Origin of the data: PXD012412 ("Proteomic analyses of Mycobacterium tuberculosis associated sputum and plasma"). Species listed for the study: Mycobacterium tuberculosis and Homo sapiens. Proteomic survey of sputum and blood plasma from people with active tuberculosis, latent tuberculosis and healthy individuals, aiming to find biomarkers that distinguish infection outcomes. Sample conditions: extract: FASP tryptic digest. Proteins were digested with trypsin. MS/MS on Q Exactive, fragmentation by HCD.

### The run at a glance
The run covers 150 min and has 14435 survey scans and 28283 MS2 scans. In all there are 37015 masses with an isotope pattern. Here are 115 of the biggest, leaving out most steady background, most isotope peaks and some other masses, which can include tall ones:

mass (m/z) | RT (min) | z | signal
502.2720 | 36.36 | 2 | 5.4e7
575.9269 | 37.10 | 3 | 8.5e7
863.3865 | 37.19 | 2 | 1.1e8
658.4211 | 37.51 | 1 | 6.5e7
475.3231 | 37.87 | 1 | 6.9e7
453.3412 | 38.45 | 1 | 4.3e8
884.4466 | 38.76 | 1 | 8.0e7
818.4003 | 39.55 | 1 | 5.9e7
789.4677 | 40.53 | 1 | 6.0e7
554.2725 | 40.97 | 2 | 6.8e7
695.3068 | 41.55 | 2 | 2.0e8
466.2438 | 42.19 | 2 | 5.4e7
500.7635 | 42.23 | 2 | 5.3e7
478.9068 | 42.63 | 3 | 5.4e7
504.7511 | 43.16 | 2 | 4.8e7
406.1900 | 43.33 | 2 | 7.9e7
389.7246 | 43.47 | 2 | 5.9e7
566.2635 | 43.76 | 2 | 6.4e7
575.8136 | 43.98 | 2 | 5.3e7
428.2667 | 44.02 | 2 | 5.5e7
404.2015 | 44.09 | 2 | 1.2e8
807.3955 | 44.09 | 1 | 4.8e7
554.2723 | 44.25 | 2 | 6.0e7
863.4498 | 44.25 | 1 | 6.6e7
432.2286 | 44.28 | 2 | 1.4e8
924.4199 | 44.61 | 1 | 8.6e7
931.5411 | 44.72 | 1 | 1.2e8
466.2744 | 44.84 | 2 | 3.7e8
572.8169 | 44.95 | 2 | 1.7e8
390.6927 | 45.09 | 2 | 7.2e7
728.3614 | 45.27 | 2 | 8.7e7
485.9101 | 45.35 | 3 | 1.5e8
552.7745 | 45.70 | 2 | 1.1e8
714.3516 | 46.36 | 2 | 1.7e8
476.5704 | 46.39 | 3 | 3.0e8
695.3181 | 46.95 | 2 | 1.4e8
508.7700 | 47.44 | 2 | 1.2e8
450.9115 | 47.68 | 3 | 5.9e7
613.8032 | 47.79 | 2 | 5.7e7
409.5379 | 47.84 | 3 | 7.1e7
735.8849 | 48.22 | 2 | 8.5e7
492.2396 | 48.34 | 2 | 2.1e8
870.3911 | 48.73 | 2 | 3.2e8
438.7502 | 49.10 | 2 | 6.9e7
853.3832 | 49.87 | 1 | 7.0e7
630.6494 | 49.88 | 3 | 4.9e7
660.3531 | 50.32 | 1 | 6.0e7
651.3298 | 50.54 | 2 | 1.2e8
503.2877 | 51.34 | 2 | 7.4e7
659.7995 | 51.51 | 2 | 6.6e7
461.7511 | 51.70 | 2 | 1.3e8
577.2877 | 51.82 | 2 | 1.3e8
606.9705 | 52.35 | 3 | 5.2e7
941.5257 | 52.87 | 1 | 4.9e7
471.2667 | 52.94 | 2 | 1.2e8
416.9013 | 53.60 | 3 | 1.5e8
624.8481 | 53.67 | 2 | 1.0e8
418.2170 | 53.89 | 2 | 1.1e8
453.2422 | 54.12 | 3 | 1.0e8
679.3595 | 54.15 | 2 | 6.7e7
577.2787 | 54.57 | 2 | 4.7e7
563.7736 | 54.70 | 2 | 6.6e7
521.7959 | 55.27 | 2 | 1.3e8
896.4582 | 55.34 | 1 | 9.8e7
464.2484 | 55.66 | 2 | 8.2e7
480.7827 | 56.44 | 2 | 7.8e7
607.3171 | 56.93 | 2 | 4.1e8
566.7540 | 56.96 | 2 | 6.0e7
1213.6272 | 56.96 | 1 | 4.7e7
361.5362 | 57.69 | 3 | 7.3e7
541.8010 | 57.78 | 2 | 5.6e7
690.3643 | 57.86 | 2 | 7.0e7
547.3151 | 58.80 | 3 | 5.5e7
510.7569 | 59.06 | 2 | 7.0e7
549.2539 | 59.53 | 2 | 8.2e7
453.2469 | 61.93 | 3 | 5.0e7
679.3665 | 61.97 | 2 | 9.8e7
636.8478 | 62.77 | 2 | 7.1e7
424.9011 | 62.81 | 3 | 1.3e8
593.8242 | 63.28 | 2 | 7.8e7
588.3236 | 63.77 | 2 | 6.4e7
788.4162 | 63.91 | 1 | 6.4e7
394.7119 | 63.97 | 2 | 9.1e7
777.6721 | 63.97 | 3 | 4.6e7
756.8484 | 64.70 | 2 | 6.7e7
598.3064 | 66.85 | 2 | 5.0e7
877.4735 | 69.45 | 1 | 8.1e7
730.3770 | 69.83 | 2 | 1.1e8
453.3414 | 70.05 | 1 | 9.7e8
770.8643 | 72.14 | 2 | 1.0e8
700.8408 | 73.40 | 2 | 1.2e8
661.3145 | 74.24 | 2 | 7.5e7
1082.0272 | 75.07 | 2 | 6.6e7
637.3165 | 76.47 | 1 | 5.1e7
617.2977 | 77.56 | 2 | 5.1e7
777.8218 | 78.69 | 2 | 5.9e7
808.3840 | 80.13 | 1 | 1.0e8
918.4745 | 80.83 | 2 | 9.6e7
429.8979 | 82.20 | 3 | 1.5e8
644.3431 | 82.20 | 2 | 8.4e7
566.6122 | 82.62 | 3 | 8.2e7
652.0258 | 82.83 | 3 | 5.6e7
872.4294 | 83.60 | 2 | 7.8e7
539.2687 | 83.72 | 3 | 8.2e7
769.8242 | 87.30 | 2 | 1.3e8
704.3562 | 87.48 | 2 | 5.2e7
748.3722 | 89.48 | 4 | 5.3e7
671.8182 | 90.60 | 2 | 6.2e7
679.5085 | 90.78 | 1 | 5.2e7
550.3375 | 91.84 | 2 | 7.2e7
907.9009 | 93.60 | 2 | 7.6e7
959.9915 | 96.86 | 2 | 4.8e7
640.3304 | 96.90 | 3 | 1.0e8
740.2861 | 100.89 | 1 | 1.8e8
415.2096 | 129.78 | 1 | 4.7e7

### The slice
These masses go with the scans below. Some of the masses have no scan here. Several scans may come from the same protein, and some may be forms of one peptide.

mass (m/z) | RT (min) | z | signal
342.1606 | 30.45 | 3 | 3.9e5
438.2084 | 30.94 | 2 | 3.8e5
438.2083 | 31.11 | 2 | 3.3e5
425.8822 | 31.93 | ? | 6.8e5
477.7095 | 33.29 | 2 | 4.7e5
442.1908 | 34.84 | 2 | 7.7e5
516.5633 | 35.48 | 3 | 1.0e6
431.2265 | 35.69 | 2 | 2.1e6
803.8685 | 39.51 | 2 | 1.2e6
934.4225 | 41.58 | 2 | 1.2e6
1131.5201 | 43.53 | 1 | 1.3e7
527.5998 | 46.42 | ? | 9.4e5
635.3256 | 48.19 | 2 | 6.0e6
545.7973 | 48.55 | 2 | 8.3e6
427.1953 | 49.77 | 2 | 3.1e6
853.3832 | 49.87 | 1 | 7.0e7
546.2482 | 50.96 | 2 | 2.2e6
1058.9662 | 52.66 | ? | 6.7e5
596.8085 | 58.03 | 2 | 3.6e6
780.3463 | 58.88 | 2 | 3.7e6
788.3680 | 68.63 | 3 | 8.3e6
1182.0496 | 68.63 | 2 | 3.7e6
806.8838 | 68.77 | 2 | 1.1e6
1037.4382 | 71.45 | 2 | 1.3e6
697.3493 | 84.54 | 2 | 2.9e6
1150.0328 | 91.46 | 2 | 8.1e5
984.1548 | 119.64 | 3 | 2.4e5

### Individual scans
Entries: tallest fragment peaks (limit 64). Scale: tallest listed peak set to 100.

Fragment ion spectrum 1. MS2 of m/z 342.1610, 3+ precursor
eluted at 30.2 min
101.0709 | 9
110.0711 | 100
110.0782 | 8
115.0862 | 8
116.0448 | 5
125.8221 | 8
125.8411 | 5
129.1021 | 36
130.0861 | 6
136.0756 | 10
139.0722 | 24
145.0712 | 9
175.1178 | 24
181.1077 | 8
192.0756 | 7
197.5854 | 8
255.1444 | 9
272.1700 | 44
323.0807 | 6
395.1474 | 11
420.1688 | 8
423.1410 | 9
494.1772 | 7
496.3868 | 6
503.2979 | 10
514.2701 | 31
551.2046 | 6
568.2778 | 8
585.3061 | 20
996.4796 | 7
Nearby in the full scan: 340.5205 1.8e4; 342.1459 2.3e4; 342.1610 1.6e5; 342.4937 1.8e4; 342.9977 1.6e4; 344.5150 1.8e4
Peak assignments:
a(1) 101.0709
H immonium 110.0711
y(1) 175.1178
y(2)-NH3 255.1444
y(2) 272.1700
b(4)-NH3 423.1410
b(5)-NH3 494.1772
y(5) 514.2701
b(6)-NH3 551.2046
y(6)-NH3 568.2778
y(6) 585.3061
Top candidate: QCAHAGGQPR
Probability correct: 90%
From: Mucin-5B (MUC5B, Q9HC84)

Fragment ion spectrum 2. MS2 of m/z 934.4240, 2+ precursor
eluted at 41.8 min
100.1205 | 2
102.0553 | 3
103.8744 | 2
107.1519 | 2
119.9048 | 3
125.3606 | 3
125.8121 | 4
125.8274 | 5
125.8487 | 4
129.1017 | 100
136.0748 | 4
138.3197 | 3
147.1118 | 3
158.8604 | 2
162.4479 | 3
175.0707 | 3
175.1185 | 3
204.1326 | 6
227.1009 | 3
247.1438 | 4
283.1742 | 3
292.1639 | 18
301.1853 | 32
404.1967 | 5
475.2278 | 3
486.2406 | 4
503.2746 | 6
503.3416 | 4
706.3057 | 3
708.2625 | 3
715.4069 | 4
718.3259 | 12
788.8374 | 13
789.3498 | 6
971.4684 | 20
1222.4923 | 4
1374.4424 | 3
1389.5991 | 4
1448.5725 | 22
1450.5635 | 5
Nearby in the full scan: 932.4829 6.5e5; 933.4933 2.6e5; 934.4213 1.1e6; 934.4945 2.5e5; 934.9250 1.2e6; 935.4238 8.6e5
Peak assignments:
E immonium 102.0553
y(1)-H2O 129.1017
Y immonium 136.0748
y(1) 147.1118
y(2) 204.1326
y(3)-H2O 283.1742
b(2) 292.1639
y(3) 301.1853
y(4) 404.1967
y(6) 718.3259
y(13)^2 788.8374
y(10) 1222.4923
y(12) 1448.5725
Top candidate: YKKPEC[+71.0371]QSDWQCPGK
Probability correct: 70%
From: Antileukoproteinase (SLPI, P03973), if the peptide is right

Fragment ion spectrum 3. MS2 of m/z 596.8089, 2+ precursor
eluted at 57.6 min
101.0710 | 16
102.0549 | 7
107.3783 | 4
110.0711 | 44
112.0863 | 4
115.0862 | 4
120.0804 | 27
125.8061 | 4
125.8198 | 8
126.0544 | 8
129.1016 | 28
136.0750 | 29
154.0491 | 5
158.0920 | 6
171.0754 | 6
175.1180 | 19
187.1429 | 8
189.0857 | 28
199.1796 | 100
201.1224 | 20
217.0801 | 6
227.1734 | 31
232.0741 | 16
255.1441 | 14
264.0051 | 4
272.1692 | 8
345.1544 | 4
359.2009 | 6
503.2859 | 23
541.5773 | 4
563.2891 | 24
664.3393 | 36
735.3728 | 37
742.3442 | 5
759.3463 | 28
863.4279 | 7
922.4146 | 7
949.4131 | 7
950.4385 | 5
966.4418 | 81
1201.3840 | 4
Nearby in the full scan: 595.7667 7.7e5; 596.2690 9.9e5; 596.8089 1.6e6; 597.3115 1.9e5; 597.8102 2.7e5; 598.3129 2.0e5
Peak assignments:
Q immonium 101.0710
R-NH3 immonium 112.0863
F immonium 120.0804
y(1)-NH3 158.0920
y(1) 175.1180
a(2) 199.1796
b(2) 227.1734
internal CQ 232.0741
y(2)-NH3 255.1441
y(2) 272.1692
internal ICQ 345.1544
y(3) 359.2009
y(5) 563.2891
y(6) 664.3393
y(7) 735.3728
y(8) 863.4279
y(9)-NH3 949.4131
y(9) 966.4418
Top candidate: LICQATGFSPR
Probability correct: 99%
From: Immunoglobulin heavy constant mu (IGHM, P01871) (or a close relative)

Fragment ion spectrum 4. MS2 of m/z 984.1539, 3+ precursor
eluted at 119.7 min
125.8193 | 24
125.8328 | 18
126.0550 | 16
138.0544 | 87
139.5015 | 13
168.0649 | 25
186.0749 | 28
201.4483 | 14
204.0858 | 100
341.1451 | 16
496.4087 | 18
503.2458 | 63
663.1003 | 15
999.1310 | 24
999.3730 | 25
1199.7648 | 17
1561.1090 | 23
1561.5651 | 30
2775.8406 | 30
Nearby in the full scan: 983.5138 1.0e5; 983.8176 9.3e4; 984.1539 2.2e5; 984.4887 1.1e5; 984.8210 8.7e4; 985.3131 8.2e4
Peak assignments: no ion series assigned
Top candidate: no peptide assigned

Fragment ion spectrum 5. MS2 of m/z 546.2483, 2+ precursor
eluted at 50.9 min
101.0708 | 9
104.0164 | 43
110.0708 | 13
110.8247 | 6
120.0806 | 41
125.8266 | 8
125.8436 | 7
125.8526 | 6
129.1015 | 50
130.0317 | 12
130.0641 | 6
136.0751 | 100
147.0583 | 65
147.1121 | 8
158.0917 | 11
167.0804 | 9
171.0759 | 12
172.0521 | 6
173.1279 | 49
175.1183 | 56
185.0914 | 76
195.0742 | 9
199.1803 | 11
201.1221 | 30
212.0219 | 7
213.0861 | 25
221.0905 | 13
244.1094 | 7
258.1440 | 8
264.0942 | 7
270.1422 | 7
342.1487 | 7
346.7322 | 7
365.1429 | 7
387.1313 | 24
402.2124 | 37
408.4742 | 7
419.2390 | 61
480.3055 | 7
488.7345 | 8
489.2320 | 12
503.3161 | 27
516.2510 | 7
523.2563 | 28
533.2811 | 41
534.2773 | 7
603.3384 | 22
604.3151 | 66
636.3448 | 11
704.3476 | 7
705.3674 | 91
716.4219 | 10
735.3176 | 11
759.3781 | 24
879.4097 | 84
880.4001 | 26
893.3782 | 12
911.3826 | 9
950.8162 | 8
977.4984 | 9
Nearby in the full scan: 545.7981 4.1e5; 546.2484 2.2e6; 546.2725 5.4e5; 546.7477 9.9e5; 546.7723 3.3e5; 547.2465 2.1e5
Peak assignments:
F immonium 120.0806
y(1)-NH3 158.0917
y(1) 175.1183
a(2) 185.0914
b(2)-H2O 195.0742
b(2) 213.0861
b(3) 387.1313
y(3)-NH3 402.2124
y(3) 419.2390
y(8)^2 488.7345
y(4)-NH3 516.2510
y(4) 533.2811
y(5) 604.3151
y(6) 705.3674
y(7) 879.4097
Top candidate: DPC[+71.0371]TANPFR
Probability correct: 90%
From: Mucin-5B (MUC5B, Q9HC84) (or a close relative)

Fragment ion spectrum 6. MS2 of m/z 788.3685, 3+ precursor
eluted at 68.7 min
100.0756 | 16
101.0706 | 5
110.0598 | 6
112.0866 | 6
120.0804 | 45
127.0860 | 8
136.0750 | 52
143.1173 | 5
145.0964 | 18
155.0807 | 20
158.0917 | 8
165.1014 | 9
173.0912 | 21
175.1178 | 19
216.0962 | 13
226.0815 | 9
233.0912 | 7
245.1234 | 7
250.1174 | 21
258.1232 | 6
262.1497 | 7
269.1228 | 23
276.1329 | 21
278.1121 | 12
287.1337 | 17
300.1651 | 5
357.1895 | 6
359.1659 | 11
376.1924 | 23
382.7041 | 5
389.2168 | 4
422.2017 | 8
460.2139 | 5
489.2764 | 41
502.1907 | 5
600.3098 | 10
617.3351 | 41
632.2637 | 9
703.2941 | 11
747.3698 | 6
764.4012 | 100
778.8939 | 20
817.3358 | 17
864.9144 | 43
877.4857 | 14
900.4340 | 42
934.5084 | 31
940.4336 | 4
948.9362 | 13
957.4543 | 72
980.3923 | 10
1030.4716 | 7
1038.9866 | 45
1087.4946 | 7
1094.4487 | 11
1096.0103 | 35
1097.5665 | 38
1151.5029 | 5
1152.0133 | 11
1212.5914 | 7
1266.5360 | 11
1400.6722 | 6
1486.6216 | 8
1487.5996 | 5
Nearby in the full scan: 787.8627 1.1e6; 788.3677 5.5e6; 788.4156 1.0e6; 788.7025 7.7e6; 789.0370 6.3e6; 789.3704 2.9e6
Peak assignments:
Q immonium 101.0706
R-NH3 immonium 112.0866
F immonium 120.0804
Y immonium 136.0750
a(2) 145.0964
b(2)-H2O 155.0807
y(1)-NH3 158.0917
b(2) 173.0912
y(1) 175.1178
internal TN 216.0962
y(2)-NH3 245.1234
internal NY-CO 250.1174
y(2) 262.1497
b(3)-H2O 269.1228
internal FQ 276.1329
internal NY 278.1121
b(3) 287.1337
y(5)-H2O^2 300.1651
y(3)-NH3 359.1659
y(3) 376.1924
y(6)^2 382.7041
internal IFQ 389.2168
internal DRST 460.2139
y(4) 489.2764
y(5)-NH3 600.3098
y(5) 617.3351
y(6)-NH3 747.3698
y(6) 764.4012
y(13)^2 778.8939
y(15)^2 864.9144
y(7) 877.4857
y(16)^2 900.4340
y(8) 934.5084
y(17)-NH3^2 948.9362
y(17)^2 957.4543
y(18)-NH3^2 1030.4716
y(18)^2 1038.9866
y(19)-NH3^2 1087.4946
y(19)^2 1096.0103
y(9) 1097.5665
b(11) 1151.5029
y(10) 1212.5914
b(12) 1266.5360
y(12) 1400.6722
b(14) 1486.6216
Top candidate: ATNYNAGDRSTDYGIFQINSR
Probability correct: 99%
From: Lysozyme C (LYZ, P61626)

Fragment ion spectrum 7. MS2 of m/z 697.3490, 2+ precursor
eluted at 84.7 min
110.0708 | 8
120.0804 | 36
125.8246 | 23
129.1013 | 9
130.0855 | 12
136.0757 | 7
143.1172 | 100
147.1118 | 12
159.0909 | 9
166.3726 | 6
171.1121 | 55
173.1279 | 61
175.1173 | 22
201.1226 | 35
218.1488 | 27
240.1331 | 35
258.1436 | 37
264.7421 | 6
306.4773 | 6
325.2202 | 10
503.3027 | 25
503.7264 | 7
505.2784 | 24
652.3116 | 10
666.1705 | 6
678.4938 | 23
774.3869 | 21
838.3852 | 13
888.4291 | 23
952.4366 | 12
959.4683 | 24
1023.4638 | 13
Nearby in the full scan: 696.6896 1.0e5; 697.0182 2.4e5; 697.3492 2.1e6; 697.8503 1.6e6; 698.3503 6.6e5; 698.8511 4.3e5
Peak assignments:
y(1)-H2O 129.1013
y(1)-NH3 130.0855
a(2) 143.1172
y(1) 147.1118
W immonium 159.0909
b(2) 171.1121
y(2)-NH3 201.1226
y(2) 218.1488
b(3)-H2O 240.1331
b(3) 258.1436
y(8)-NH3^2 503.7264
y(4) 505.2784
y(5) 652.3116
y(6) 838.3852
y(7)-CH4SO 888.4291
y(7) 952.4366
y(8)-CH4SO 959.4683
y(8) 1023.4638
Top candidate: GISLANWM[+15.9949]C[+71.0371]LAK
Probability correct: 75%
From: Lysozyme C (LYZ, P61626), if the peptide is right

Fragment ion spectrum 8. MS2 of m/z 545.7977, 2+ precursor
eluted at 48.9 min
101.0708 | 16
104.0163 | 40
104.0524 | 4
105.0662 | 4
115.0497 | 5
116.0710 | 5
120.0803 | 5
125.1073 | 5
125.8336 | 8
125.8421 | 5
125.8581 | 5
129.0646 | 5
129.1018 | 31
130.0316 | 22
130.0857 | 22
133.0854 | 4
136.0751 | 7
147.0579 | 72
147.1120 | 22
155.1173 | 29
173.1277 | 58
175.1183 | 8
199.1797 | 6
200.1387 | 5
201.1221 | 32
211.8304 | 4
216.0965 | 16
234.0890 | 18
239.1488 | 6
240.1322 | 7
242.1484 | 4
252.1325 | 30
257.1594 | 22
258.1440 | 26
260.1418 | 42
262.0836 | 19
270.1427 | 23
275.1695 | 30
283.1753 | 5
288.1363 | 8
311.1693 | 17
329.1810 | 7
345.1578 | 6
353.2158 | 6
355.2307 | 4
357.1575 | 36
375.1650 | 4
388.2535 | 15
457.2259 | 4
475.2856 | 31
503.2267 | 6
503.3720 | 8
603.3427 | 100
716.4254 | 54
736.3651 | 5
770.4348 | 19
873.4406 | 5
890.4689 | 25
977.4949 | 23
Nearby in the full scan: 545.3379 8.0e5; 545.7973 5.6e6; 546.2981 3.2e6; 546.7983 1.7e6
Peak assignments:
Q immonium 101.0708
internal GA 129.0646
y(1)-H2O 129.1018
y(1)-NH3 130.0857
y(1) 147.1120
a(2) 173.1277
b(2) 201.1221
internal GAS 216.0965
internal SC[+71.0371]-CO 234.0890
internal LQ 242.1484
y(2)-H2O 257.1594
y(2)-NH3 258.1440
internal C[+71.0371]L-CO 260.1418
internal SC[+71.0371] 262.0836
y(2) 275.1695
internal C[+71.0371]L 288.1363
internal SLQ-H2O 311.1693
internal SLQ 329.1810
internal C[+71.0371]LG 345.1578
b(3)-H2O 357.1575
b(3) 375.1650
y(3) 388.2535
y(4) 475.2856
y(6) 603.3427
y(7) 716.4254
y(8)-NH3 873.4406
y(8) 890.4689
y(9) 977.4949
Top candidate: LSC[+71.0371]LGASLQK
Probability correct: 90%
From: Mucin-5B (MUC5B, Q9HC84)

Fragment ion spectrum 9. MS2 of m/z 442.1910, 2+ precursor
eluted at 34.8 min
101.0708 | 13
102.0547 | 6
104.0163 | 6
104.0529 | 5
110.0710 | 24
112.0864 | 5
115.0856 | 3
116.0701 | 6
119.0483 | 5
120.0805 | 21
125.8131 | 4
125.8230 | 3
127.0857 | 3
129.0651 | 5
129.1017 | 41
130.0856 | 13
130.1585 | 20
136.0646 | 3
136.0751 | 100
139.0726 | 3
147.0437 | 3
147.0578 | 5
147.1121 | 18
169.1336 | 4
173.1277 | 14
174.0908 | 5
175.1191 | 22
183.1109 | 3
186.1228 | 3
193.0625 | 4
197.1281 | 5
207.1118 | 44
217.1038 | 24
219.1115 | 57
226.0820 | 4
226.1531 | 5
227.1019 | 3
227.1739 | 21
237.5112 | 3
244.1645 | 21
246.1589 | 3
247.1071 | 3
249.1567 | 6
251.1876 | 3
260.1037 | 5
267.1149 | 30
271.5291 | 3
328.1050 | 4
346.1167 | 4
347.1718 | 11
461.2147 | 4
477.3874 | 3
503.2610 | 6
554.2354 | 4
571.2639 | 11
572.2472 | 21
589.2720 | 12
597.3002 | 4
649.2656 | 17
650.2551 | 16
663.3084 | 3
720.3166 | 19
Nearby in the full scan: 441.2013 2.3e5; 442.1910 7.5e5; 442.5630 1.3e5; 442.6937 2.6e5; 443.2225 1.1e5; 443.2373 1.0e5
Peak assignments:
Q immonium 101.0708
M immonium 104.0529
y(1)-H2O 129.1017
y(1)-NH3 130.0856
Y immonium 136.0751
y(1) 147.1121
y(2)-H2O 226.1531
y(2) 244.1645
a(2) 267.1149
internal QNC 346.1167
y(3) 347.1718
y(4) 461.2147
y(5)-NH3 572.2472
y(5) 589.2720
y(6) 720.3166
Top candidate: YMQNCPK
Probability correct: 99%
From: Mucin-5B (MUC5B, Q9HC84)

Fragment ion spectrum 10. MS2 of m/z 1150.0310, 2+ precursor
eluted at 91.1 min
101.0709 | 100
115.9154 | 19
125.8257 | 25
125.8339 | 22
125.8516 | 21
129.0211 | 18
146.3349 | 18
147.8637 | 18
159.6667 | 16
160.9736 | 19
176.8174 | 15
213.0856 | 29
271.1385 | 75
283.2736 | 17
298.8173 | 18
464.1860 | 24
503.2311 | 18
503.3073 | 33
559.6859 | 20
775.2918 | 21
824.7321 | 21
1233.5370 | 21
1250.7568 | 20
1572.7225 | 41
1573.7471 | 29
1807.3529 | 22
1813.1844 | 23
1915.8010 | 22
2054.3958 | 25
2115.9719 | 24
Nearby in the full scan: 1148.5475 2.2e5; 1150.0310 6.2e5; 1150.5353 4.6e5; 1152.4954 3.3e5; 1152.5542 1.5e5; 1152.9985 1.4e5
Peak assignments:
Q immonium 101.0709
b(3) 271.1385
y(3) 464.1860
y(10) 1233.5370
y(13) 1572.7225
Top candidate: AAQLPDMPLEELGQQVDC[+71.0371]DR
Probability correct: 40%
From: Mucin-5B (MUC5B, Q9HC84), if the peptide is right

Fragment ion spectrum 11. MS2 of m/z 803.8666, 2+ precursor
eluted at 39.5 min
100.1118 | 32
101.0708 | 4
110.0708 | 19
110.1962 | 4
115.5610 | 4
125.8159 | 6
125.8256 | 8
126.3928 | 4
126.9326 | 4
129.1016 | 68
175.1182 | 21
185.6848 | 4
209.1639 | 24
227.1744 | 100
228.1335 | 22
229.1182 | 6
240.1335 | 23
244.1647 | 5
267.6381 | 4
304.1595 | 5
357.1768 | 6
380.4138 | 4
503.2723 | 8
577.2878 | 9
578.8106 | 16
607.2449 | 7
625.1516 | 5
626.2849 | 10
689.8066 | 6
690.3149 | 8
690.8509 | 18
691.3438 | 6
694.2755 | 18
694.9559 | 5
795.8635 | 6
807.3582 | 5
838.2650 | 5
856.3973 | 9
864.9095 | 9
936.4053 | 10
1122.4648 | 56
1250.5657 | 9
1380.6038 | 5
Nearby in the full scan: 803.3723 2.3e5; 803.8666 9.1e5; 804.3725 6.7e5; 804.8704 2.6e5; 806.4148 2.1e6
Peak assignments:
a(2) 101.0708
y(1) 175.1182
b(3) 228.1335
y(2) 304.1595
b(4) 357.1768
y(4) 607.2449
y(11)^2 690.3149
y(5) 694.2755
y(6) 807.3582
y(7) 936.4053
y(9) 1122.4648
y(10) 1250.5657
Top candidate: GAVEKGEELSC[+71.0371]EER
Probability correct: 75%
From: 14-3-3 protein sigma (SFN, P31947), if the peptide is right

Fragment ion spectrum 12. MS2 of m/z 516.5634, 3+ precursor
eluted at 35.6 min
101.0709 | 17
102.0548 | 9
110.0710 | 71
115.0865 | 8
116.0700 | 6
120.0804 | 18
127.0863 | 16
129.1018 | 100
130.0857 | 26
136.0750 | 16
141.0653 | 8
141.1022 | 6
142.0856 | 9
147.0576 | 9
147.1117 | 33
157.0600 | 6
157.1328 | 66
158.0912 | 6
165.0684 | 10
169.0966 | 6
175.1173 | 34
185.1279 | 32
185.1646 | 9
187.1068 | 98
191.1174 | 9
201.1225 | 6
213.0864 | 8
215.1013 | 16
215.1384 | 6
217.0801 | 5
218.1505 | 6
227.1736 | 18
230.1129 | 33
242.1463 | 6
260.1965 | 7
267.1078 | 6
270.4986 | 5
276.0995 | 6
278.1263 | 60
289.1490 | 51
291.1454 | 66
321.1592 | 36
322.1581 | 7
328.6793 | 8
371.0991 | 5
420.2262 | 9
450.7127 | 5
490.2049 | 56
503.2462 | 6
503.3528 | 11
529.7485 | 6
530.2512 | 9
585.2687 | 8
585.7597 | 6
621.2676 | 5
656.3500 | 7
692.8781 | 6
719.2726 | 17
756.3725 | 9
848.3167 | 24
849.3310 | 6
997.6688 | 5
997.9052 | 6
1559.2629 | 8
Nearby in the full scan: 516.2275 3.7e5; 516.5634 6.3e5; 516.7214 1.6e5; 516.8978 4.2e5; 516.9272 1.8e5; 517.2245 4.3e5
Peak assignments:
Q immonium 101.0709
E immonium 102.0548
H immonium 110.0710
y(1)-H2O 129.1018
y(1)-NH3 130.0857
y(1) 147.1117
a(2) 187.1068
b(2) 215.1013
y(2) 321.1592
y(5)^2 328.6793
y(3) 420.2262
y(7)^2 450.7127
y(9)^2 529.7485
y(10)-NH3^2 585.2687
y(5) 656.3500
Top candidate: DVM[+15.9949]QGTDEHVVC[+71.0371]K
Probability correct: 75%
From: Immunoglobulin heavy constant mu (IGHM, P01871), if the peptide is right

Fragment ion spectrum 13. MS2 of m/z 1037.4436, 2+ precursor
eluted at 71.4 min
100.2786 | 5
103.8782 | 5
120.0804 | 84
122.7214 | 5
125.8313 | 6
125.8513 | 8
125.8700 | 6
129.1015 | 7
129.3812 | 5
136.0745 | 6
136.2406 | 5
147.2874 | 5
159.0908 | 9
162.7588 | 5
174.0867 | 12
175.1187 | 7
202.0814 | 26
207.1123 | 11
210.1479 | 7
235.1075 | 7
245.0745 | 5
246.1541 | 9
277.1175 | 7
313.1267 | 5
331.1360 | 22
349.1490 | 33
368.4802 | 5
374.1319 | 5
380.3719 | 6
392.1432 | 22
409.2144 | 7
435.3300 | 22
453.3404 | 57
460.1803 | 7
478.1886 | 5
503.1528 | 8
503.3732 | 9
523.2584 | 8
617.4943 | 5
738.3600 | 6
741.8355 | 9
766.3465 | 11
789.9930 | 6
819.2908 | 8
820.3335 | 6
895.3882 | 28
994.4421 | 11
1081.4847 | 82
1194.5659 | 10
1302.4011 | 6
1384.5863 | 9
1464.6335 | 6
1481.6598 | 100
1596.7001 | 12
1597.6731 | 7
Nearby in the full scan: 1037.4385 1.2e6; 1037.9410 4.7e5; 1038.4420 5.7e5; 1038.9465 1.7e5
Peak assignments:
F immonium 120.0804
Y immonium 136.0745
a(2) 174.0867
y(1) 175.1187
b(2) 202.0814
internal SF-CO 207.1123
internal SF 235.1075
internal ED 245.0745
y(2) 246.1541
internal FE 277.1175
b(3)-H2O 331.1360
b(3) 349.1490
internal FED-H2O 374.1319
internal FED 392.1432
y(3) 409.2144
b(4)-H2O 460.1803
b(4) 478.1886
y(4) 523.2584
y(6) 766.3465
y(7) 895.3882
y(8) 994.4421
y(9) 1081.4847
y(10) 1194.5659
y(12) 1384.5863
y(13)-NH3 1464.6335
y(13) 1481.6598
y(14) 1596.7001
Top candidate: NSFEDPCSLSVENENYAR
Probability correct: 99%
From: Mucin-5B (MUC5B, Q9HC84)

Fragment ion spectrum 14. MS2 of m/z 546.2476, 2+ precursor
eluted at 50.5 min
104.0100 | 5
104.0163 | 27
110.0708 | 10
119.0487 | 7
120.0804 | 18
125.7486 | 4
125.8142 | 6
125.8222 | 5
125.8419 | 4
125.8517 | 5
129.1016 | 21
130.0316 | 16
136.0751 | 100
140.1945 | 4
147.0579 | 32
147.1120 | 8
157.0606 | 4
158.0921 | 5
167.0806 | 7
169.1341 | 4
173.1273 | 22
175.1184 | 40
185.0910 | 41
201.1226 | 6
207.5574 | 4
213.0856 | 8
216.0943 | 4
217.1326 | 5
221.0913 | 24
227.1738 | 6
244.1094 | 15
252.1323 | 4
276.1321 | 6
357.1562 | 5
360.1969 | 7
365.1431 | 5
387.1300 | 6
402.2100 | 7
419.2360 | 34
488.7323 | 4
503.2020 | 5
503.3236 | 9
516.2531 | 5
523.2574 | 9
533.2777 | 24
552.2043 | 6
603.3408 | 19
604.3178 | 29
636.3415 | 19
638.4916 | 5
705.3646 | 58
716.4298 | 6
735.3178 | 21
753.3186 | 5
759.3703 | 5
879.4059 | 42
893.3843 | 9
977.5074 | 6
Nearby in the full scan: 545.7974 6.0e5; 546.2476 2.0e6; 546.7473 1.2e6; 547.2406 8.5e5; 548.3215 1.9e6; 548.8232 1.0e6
Same precursor as scan 5 and at about the same time. Recurring here: scan 5's b(3), y(1), y(3), y(4), y(5), y(6), y(7) and y(8)^2.
Peak assignments:
F immonium 120.0804
y(1)-NH3 158.0921
y(1) 175.1184
a(2) 185.0910
b(2) 213.0856
b(3) 387.1300
y(3)-NH3 402.2100
y(3) 419.2360
y(8)^2 488.7323
y(4)-NH3 516.2531
y(4) 533.2777
y(5) 604.3178
y(6) 705.3646
y(7) 879.4059
Top candidate: DPC[+71.0371]TANPFR
Probability correct: 90%
From: Mucin-5B (MUC5B, Q9HC84) (or a close relative)

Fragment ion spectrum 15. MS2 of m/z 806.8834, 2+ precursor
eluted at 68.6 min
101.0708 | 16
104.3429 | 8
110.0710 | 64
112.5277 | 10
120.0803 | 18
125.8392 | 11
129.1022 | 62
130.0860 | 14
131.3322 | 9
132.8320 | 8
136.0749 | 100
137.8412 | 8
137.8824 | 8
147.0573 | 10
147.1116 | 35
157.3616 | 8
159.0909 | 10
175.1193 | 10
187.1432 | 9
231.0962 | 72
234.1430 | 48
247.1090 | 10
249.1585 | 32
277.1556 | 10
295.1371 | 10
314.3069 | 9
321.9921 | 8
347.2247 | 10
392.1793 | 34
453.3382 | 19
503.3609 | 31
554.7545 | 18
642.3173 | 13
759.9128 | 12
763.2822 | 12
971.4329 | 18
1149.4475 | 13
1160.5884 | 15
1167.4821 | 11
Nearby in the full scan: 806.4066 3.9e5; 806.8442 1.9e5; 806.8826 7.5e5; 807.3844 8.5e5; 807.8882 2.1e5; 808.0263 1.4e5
Peak assignments:
H immonium 110.0710
y(1)-H2O 129.1022
y(1)-NH3 130.0860
Y immonium 136.0749
y(1) 147.1116
y(2) 234.1430
a(2) 249.1585
b(2) 277.1556
y(3) 347.2247
b(3) 392.1793
y(10)^2 554.7545
b(5) 642.3173
y(9) 971.4329
b(10)-H2O 1149.4475
b(10) 1167.4821
Top candidate: LYDLHGDCSYVLSK
Probability correct: 99%
From: Mucin-5B (MUC5B, Q9HC84)

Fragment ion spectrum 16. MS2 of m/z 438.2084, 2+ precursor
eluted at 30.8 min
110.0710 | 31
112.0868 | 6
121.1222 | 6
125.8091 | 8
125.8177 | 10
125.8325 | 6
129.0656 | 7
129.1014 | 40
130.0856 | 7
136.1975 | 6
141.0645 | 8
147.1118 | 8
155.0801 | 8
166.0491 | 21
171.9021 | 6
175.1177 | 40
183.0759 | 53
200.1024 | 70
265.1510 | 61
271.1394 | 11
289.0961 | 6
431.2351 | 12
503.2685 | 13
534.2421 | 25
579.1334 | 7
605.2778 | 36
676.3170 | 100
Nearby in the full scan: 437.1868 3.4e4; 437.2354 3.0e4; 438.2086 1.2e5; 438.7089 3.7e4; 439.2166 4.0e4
Peak assignments:
R-NH3 immonium 112.0868
y(1) 175.1177
b(2)-NH3 183.0759
b(2) 200.1024
b(3) 271.1394
internal CAN 289.0961
y(4) 431.2351
y(5) 534.2421
y(6) 605.2778
y(7) 676.3170
Top candidate: AQAACANAR
Probability correct: 99%
From: Mucin-5B (MUC5B, Q9HC84)

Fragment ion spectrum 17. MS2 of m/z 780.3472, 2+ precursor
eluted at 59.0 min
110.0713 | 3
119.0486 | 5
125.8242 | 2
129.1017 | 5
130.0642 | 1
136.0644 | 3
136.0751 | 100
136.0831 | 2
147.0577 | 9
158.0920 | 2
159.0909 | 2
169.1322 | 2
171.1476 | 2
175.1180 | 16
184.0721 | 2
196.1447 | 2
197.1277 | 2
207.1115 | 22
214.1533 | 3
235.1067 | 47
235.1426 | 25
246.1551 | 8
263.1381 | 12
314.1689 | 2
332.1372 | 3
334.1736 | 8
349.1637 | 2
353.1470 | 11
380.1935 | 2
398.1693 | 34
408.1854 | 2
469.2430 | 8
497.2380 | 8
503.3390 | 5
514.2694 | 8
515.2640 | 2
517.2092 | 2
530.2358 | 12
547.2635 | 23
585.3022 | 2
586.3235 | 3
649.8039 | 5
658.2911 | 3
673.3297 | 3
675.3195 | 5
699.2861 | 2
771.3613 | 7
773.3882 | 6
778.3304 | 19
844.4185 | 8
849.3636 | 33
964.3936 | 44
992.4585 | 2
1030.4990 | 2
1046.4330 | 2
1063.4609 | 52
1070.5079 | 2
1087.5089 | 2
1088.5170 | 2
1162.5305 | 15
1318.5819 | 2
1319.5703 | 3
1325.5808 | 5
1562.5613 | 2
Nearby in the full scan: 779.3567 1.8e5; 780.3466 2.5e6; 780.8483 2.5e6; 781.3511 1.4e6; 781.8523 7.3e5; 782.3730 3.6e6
Peak assignments:
Y immonium 136.0751
y(1)-NH3 158.0920
y(1) 175.1180
a(2) 207.1115
b(2) 235.1067
internal YV-CO 235.1426
internal YV 263.1381
internal VVD 314.1689
y(2)-NH3 332.1372
internal AYV 334.1736
y(2) 349.1637
b(3) 398.1693
a(4) 469.2430
b(4) 497.2380
y(4)-NH3 530.2358
y(4) 547.2635
y(5)-NH3 658.2911
y(5) 675.3195
y(6) 778.3304
y(7) 849.3636
y(8) 964.3936
y(9)-NH3 1046.4330
y(9) 1063.4609
y(10) 1162.5305
y(11) 1325.5808
Top candidate: YAYVVDACQPTC[+71.0371]R
Probability correct: 75%
From: Mucin-5B (MUC5B, Q9HC84), if the peptide is right

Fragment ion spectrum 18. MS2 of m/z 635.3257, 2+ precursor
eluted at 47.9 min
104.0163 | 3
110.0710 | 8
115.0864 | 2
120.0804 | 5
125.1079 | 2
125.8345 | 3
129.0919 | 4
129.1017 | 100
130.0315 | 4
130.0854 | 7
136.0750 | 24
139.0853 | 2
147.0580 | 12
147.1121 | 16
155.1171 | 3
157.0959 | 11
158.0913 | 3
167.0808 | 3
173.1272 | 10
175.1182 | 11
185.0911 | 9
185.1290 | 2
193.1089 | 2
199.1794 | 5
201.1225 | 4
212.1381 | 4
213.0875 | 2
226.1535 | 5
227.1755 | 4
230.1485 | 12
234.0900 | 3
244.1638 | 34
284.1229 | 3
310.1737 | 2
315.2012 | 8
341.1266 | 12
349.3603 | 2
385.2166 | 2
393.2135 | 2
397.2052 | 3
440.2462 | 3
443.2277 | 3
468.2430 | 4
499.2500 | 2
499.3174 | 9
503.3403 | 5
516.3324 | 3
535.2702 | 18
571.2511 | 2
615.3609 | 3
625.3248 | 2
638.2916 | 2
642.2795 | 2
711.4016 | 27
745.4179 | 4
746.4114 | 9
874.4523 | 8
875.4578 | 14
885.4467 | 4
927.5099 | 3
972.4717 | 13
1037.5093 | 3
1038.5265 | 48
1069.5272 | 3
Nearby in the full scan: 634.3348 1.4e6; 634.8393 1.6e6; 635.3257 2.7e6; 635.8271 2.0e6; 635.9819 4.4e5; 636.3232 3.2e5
Peak assignments:
y(1)-H2O 129.1017
y(1)-NH3 130.0854
y(1) 147.1121
a(2) 173.1272
b(2) 201.1225
y(2)-H2O 226.1535
y(2) 244.1638
internal PDA 284.1229
y(3) 315.2012
internal PDAL 397.2052
y(8)^2 443.2277
internal PDALA 468.2430
y(5) 499.3174
y(10)^2 535.2702
b(6)-H2O 638.2916
y(7) 711.4016
y(8) 885.4467
y(9) 972.4717
y(10) 1069.5272
Top candidate: LSPSC[+71.0371]PDALAPK
Probability correct: 90%
From: Mucin-5B (MUC5B, Q9HC84) (or a close relative)

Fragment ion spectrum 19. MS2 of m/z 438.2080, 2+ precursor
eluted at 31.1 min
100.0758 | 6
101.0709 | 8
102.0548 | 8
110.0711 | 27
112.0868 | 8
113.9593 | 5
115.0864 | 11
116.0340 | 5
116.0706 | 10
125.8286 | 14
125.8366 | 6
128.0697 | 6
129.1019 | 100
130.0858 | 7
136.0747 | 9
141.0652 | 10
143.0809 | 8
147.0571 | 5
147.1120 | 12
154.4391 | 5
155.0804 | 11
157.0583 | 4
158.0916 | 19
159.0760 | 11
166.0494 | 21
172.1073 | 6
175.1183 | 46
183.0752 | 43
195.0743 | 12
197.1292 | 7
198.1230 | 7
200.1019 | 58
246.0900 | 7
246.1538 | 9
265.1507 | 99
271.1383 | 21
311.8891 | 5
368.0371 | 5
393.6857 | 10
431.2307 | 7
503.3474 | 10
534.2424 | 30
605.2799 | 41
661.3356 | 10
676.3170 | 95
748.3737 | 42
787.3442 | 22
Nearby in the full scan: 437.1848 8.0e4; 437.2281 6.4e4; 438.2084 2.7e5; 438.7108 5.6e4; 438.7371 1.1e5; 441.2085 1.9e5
The same precursor as scan 16 and at about the same time. Recurring here: scan 16's b(2), b(3), y(1), y(4), y(5), y(6) and y(7).
Peak assignments:
Q immonium 101.0709
R-NH3 immonium 112.0868
internal AA-CO 115.0864
internal AA 143.0809
y(1)-NH3 158.0916
a(2) 172.1073
y(1) 175.1183
b(2)-NH3 183.0752
b(2) 200.1019
internal AAC 246.0900
y(2) 246.1538
b(3) 271.1383
y(4) 431.2307
y(5) 534.2424
y(6) 605.2799
y(7) 676.3170
y(8)-NH3 787.3442
Top candidate: AQAACANAR
Probability correct: 99%
From: Mucin-5B (MUC5B, Q9HC84)

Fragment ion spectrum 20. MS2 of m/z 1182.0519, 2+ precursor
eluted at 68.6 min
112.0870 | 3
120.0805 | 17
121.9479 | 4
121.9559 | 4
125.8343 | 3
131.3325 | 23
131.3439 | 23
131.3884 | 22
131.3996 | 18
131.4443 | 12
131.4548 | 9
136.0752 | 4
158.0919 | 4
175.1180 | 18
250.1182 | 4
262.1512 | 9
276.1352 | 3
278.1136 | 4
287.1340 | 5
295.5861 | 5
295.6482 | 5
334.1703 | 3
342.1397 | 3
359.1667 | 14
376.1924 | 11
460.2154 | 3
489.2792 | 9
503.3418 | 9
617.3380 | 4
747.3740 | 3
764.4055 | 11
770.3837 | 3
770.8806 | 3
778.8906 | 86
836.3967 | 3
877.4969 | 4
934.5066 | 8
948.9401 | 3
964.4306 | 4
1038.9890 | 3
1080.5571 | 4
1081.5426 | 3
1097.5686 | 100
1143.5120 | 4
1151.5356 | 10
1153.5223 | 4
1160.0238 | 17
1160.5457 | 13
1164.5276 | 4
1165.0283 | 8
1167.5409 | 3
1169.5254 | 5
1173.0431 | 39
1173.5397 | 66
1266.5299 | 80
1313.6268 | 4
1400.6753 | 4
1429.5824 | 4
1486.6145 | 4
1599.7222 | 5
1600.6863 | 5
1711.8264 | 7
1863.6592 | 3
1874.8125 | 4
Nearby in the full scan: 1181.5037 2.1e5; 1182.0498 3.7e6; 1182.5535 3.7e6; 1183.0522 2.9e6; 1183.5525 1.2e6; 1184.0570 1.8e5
Same neutral mass as scan 6, at another charge and at about the same time. The peaks in common include scan 6's y(5), y(6), y(7), y(8), y(9), y(12), y(13)^2 and y(18)^2.
Peak assignments:
R-NH3 immonium 112.0870
F immonium 120.0805
Y immonium 136.0752
y(1)-NH3 158.0919
y(1) 175.1180
internal NY-CO 250.1182
y(2) 262.1512
internal FQ 276.1352
internal NY 278.1136
b(3) 287.1340
y(3)-NH3 359.1667
y(3) 376.1924
internal DRST 460.2154
y(4) 489.2792
y(5) 617.3380
y(6)-NH3 747.3740
y(6) 764.4055
y(13)-NH3^2 770.3837
y(13)-NH3^2 isotope 770.8806
y(13)^2 778.8906
y(14)^2 836.3967
y(7) 877.4969
y(8) 934.5066
y(17)-NH3^2 948.9401
y(18)^2 1038.9890
y(9)-NH3 1080.5571
y(9) 1097.5686
precursor-H2O^2 1173.0431
precursor-NH3^2 1173.5397
b(12) 1266.5299
y(11) 1313.6268
y(12) 1400.6753
b(13) 1429.5824
b(14) 1486.6145
b(15) 1599.7222
y(15)-NH3 1711.8264
b(17) 1874.8125
Top candidate: ATNYNAGDRSTDYGIFQINSR
Probability correct: 99%
From: Lysozyme C (LYZ, P61626)

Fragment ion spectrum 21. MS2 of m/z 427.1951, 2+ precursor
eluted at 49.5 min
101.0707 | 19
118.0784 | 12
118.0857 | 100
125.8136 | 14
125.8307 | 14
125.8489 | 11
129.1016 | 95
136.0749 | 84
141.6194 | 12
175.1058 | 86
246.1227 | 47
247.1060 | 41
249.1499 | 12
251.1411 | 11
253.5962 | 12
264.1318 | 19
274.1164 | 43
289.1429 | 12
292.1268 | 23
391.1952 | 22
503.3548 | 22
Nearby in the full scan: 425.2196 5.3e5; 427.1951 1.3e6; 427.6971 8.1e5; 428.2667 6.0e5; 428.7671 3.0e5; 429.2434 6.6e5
Peak assignments:
a(1) 101.0707
y(1) 118.0857
Y immonium 136.0749
y(2) 175.1058
a(2) 264.1318
b(2)-H2O 274.1164
b(2) 292.1268
b(3) 391.1952
Top candidate: QYVQGCGV
Probability correct: 98%
From: Lysozyme C (LYZ, P61626)

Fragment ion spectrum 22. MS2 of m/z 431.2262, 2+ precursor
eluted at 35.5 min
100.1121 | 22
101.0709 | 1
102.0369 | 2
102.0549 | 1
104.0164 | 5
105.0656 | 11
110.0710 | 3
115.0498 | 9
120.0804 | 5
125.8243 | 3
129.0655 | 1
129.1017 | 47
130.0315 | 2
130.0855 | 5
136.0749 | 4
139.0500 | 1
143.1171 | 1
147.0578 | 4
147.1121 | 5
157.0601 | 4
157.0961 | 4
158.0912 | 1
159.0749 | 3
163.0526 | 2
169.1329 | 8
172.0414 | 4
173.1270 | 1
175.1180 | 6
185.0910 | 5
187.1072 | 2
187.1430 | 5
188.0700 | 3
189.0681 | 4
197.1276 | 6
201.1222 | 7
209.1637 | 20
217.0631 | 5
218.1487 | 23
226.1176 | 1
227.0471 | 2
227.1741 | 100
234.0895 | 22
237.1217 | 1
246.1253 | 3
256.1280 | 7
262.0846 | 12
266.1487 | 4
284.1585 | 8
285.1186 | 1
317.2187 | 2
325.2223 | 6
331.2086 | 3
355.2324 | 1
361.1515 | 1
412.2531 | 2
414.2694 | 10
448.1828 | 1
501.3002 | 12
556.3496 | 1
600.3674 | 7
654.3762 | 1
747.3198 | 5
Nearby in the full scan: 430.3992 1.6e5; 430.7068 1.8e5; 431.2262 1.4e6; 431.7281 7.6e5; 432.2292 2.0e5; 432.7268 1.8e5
Peak assignments:
y(2)-NH3 201.1222
y(2) 218.1487
a(2) 234.0895
b(2) 262.0846
internal VSP-H2O 266.1487
internal VSP 284.1585
y(3) 317.2187
internal PVK 325.2223
b(3) 361.1515
internal SPVK 412.2531
y(4) 414.2694
b(4) 448.1828
y(5) 501.3002
y(6) 600.3674
Top candidate: SC[+71.0371]VSPVKA
Probability correct: 70%
From: Antileukoproteinase (SLPI, P03973), if the peptide is right

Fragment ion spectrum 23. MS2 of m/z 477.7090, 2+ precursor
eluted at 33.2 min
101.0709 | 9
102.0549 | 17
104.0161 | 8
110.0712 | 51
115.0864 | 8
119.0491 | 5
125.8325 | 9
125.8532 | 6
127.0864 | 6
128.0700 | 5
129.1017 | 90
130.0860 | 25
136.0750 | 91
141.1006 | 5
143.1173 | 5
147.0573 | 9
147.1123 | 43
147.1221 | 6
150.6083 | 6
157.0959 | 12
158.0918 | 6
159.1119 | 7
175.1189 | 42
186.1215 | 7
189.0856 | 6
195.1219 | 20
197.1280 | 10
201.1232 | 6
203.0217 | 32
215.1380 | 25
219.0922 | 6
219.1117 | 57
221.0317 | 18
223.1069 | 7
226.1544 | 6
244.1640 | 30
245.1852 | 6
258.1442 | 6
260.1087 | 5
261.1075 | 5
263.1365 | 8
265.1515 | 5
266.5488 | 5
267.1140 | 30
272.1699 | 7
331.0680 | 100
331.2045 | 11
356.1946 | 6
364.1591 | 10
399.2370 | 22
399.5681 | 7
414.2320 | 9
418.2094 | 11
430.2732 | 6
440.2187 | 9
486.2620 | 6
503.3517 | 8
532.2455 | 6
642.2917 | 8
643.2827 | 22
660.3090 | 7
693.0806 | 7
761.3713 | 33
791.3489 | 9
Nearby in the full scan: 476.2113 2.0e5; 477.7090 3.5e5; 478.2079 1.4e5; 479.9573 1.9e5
Relative to scan 9, this peptide measures about 71.04 Da heavier. Recurring here: that scan's y(1) and y(2). Shifted by that mass: that scan's y(3) to 418.2094, y(5) to 660.3090, y(6) to 791.3489.
Peak assignments:
Q immonium 101.0709
y(1)-H2O 129.1017
y(1)-NH3 130.0860
Y immonium 136.0750
y(1) 147.1123
y(2)-H2O 226.1544
y(2) 244.1640
a(2) 267.1140
y(3) 418.2094
y(5)-NH3 643.2827
y(5) 660.3090
y(6) 791.3489
Top candidate: YMQNC[+71.0371]PK
Probability correct: 90%
From: Mucin-5B (MUC5B, Q9HC84)

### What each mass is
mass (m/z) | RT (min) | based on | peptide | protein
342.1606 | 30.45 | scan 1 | QCAHAGGQPR | MUC5B
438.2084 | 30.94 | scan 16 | AQAACANAR | MUC5B
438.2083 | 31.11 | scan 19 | AQAACANAR | MUC5B
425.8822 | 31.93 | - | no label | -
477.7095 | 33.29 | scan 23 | YMQNC[+71.0371]PK | MUC5B
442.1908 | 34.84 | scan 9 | YMQNCPK | MUC5B
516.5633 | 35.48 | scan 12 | DVM[+15.9949]QGTDEHVVC[+71.0371]K (uncertain) | IGHM, if the peptide is right
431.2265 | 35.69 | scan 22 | SC[+71.0371]VSPVKA (uncertain) | SLPI, if the peptide is right
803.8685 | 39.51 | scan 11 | GAVEKGEELSC[+71.0371]EER (uncertain) | SFN, if the peptide is right
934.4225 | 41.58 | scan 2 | YKKPEC[+71.0371]QSDWQCPGK (uncertain) | SLPI, if the peptide is right
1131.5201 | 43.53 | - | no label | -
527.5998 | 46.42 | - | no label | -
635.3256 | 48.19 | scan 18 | LSPSC[+71.0371]PDALAPK | MUC5B (or a close relative)
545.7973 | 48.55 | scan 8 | LSC[+71.0371]LGASLQK | MUC5B
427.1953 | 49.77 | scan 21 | QYVQGCGV | LYZ
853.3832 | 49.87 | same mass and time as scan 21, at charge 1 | QYVQGCGV | LYZ
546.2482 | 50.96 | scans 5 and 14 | DPC[+71.0371]TANPFR | MUC5B (or a close relative)
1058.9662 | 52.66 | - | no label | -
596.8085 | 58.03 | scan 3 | LICQATGFSPR | IGHM (or a close relative)
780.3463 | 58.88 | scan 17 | YAYVVDACQPTC[+71.0371]R (uncertain) | MUC5B, if the peptide is right
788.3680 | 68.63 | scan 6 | ATNYNAGDRSTDYGIFQINSR | LYZ
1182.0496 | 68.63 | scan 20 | ATNYNAGDRSTDYGIFQINSR | LYZ
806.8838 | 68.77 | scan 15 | LYDLHGDCSYVLSK | MUC5B
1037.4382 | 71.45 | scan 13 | NSFEDPCSLSVENENYAR | MUC5B
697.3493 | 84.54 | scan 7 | GISLANWM[+15.9949]C[+71.0371]LAK (uncertain) | LYZ, if the peptide is right
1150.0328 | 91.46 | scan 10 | AAQLPDMPLEELGQQVDC[+71.0371]DR (only a guess) | MUC5B, if the peptide is right
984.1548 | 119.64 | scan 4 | no label | -

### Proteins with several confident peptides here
- Scans 1, 5, 8, 9, 13, 14, 15, 16, 18, 19 and 23: 8 peptides of Mucin-5B (MUC5B, Q9HC84). These scans cover residues 308-317, 440-453, 593-619, 691-697, 781-790 and 1057-1077 of its 5762 residues. 2 of the peptides could also come from a close relative. Scans 10 and 17 may belong here too.
- Scans 6, 20 and 21: 2 peptides of Lysozyme C (LYZ, P61626). These scans cover residues 60-80 and 141-148 of its 148 residues. Scan 7 may belong here too.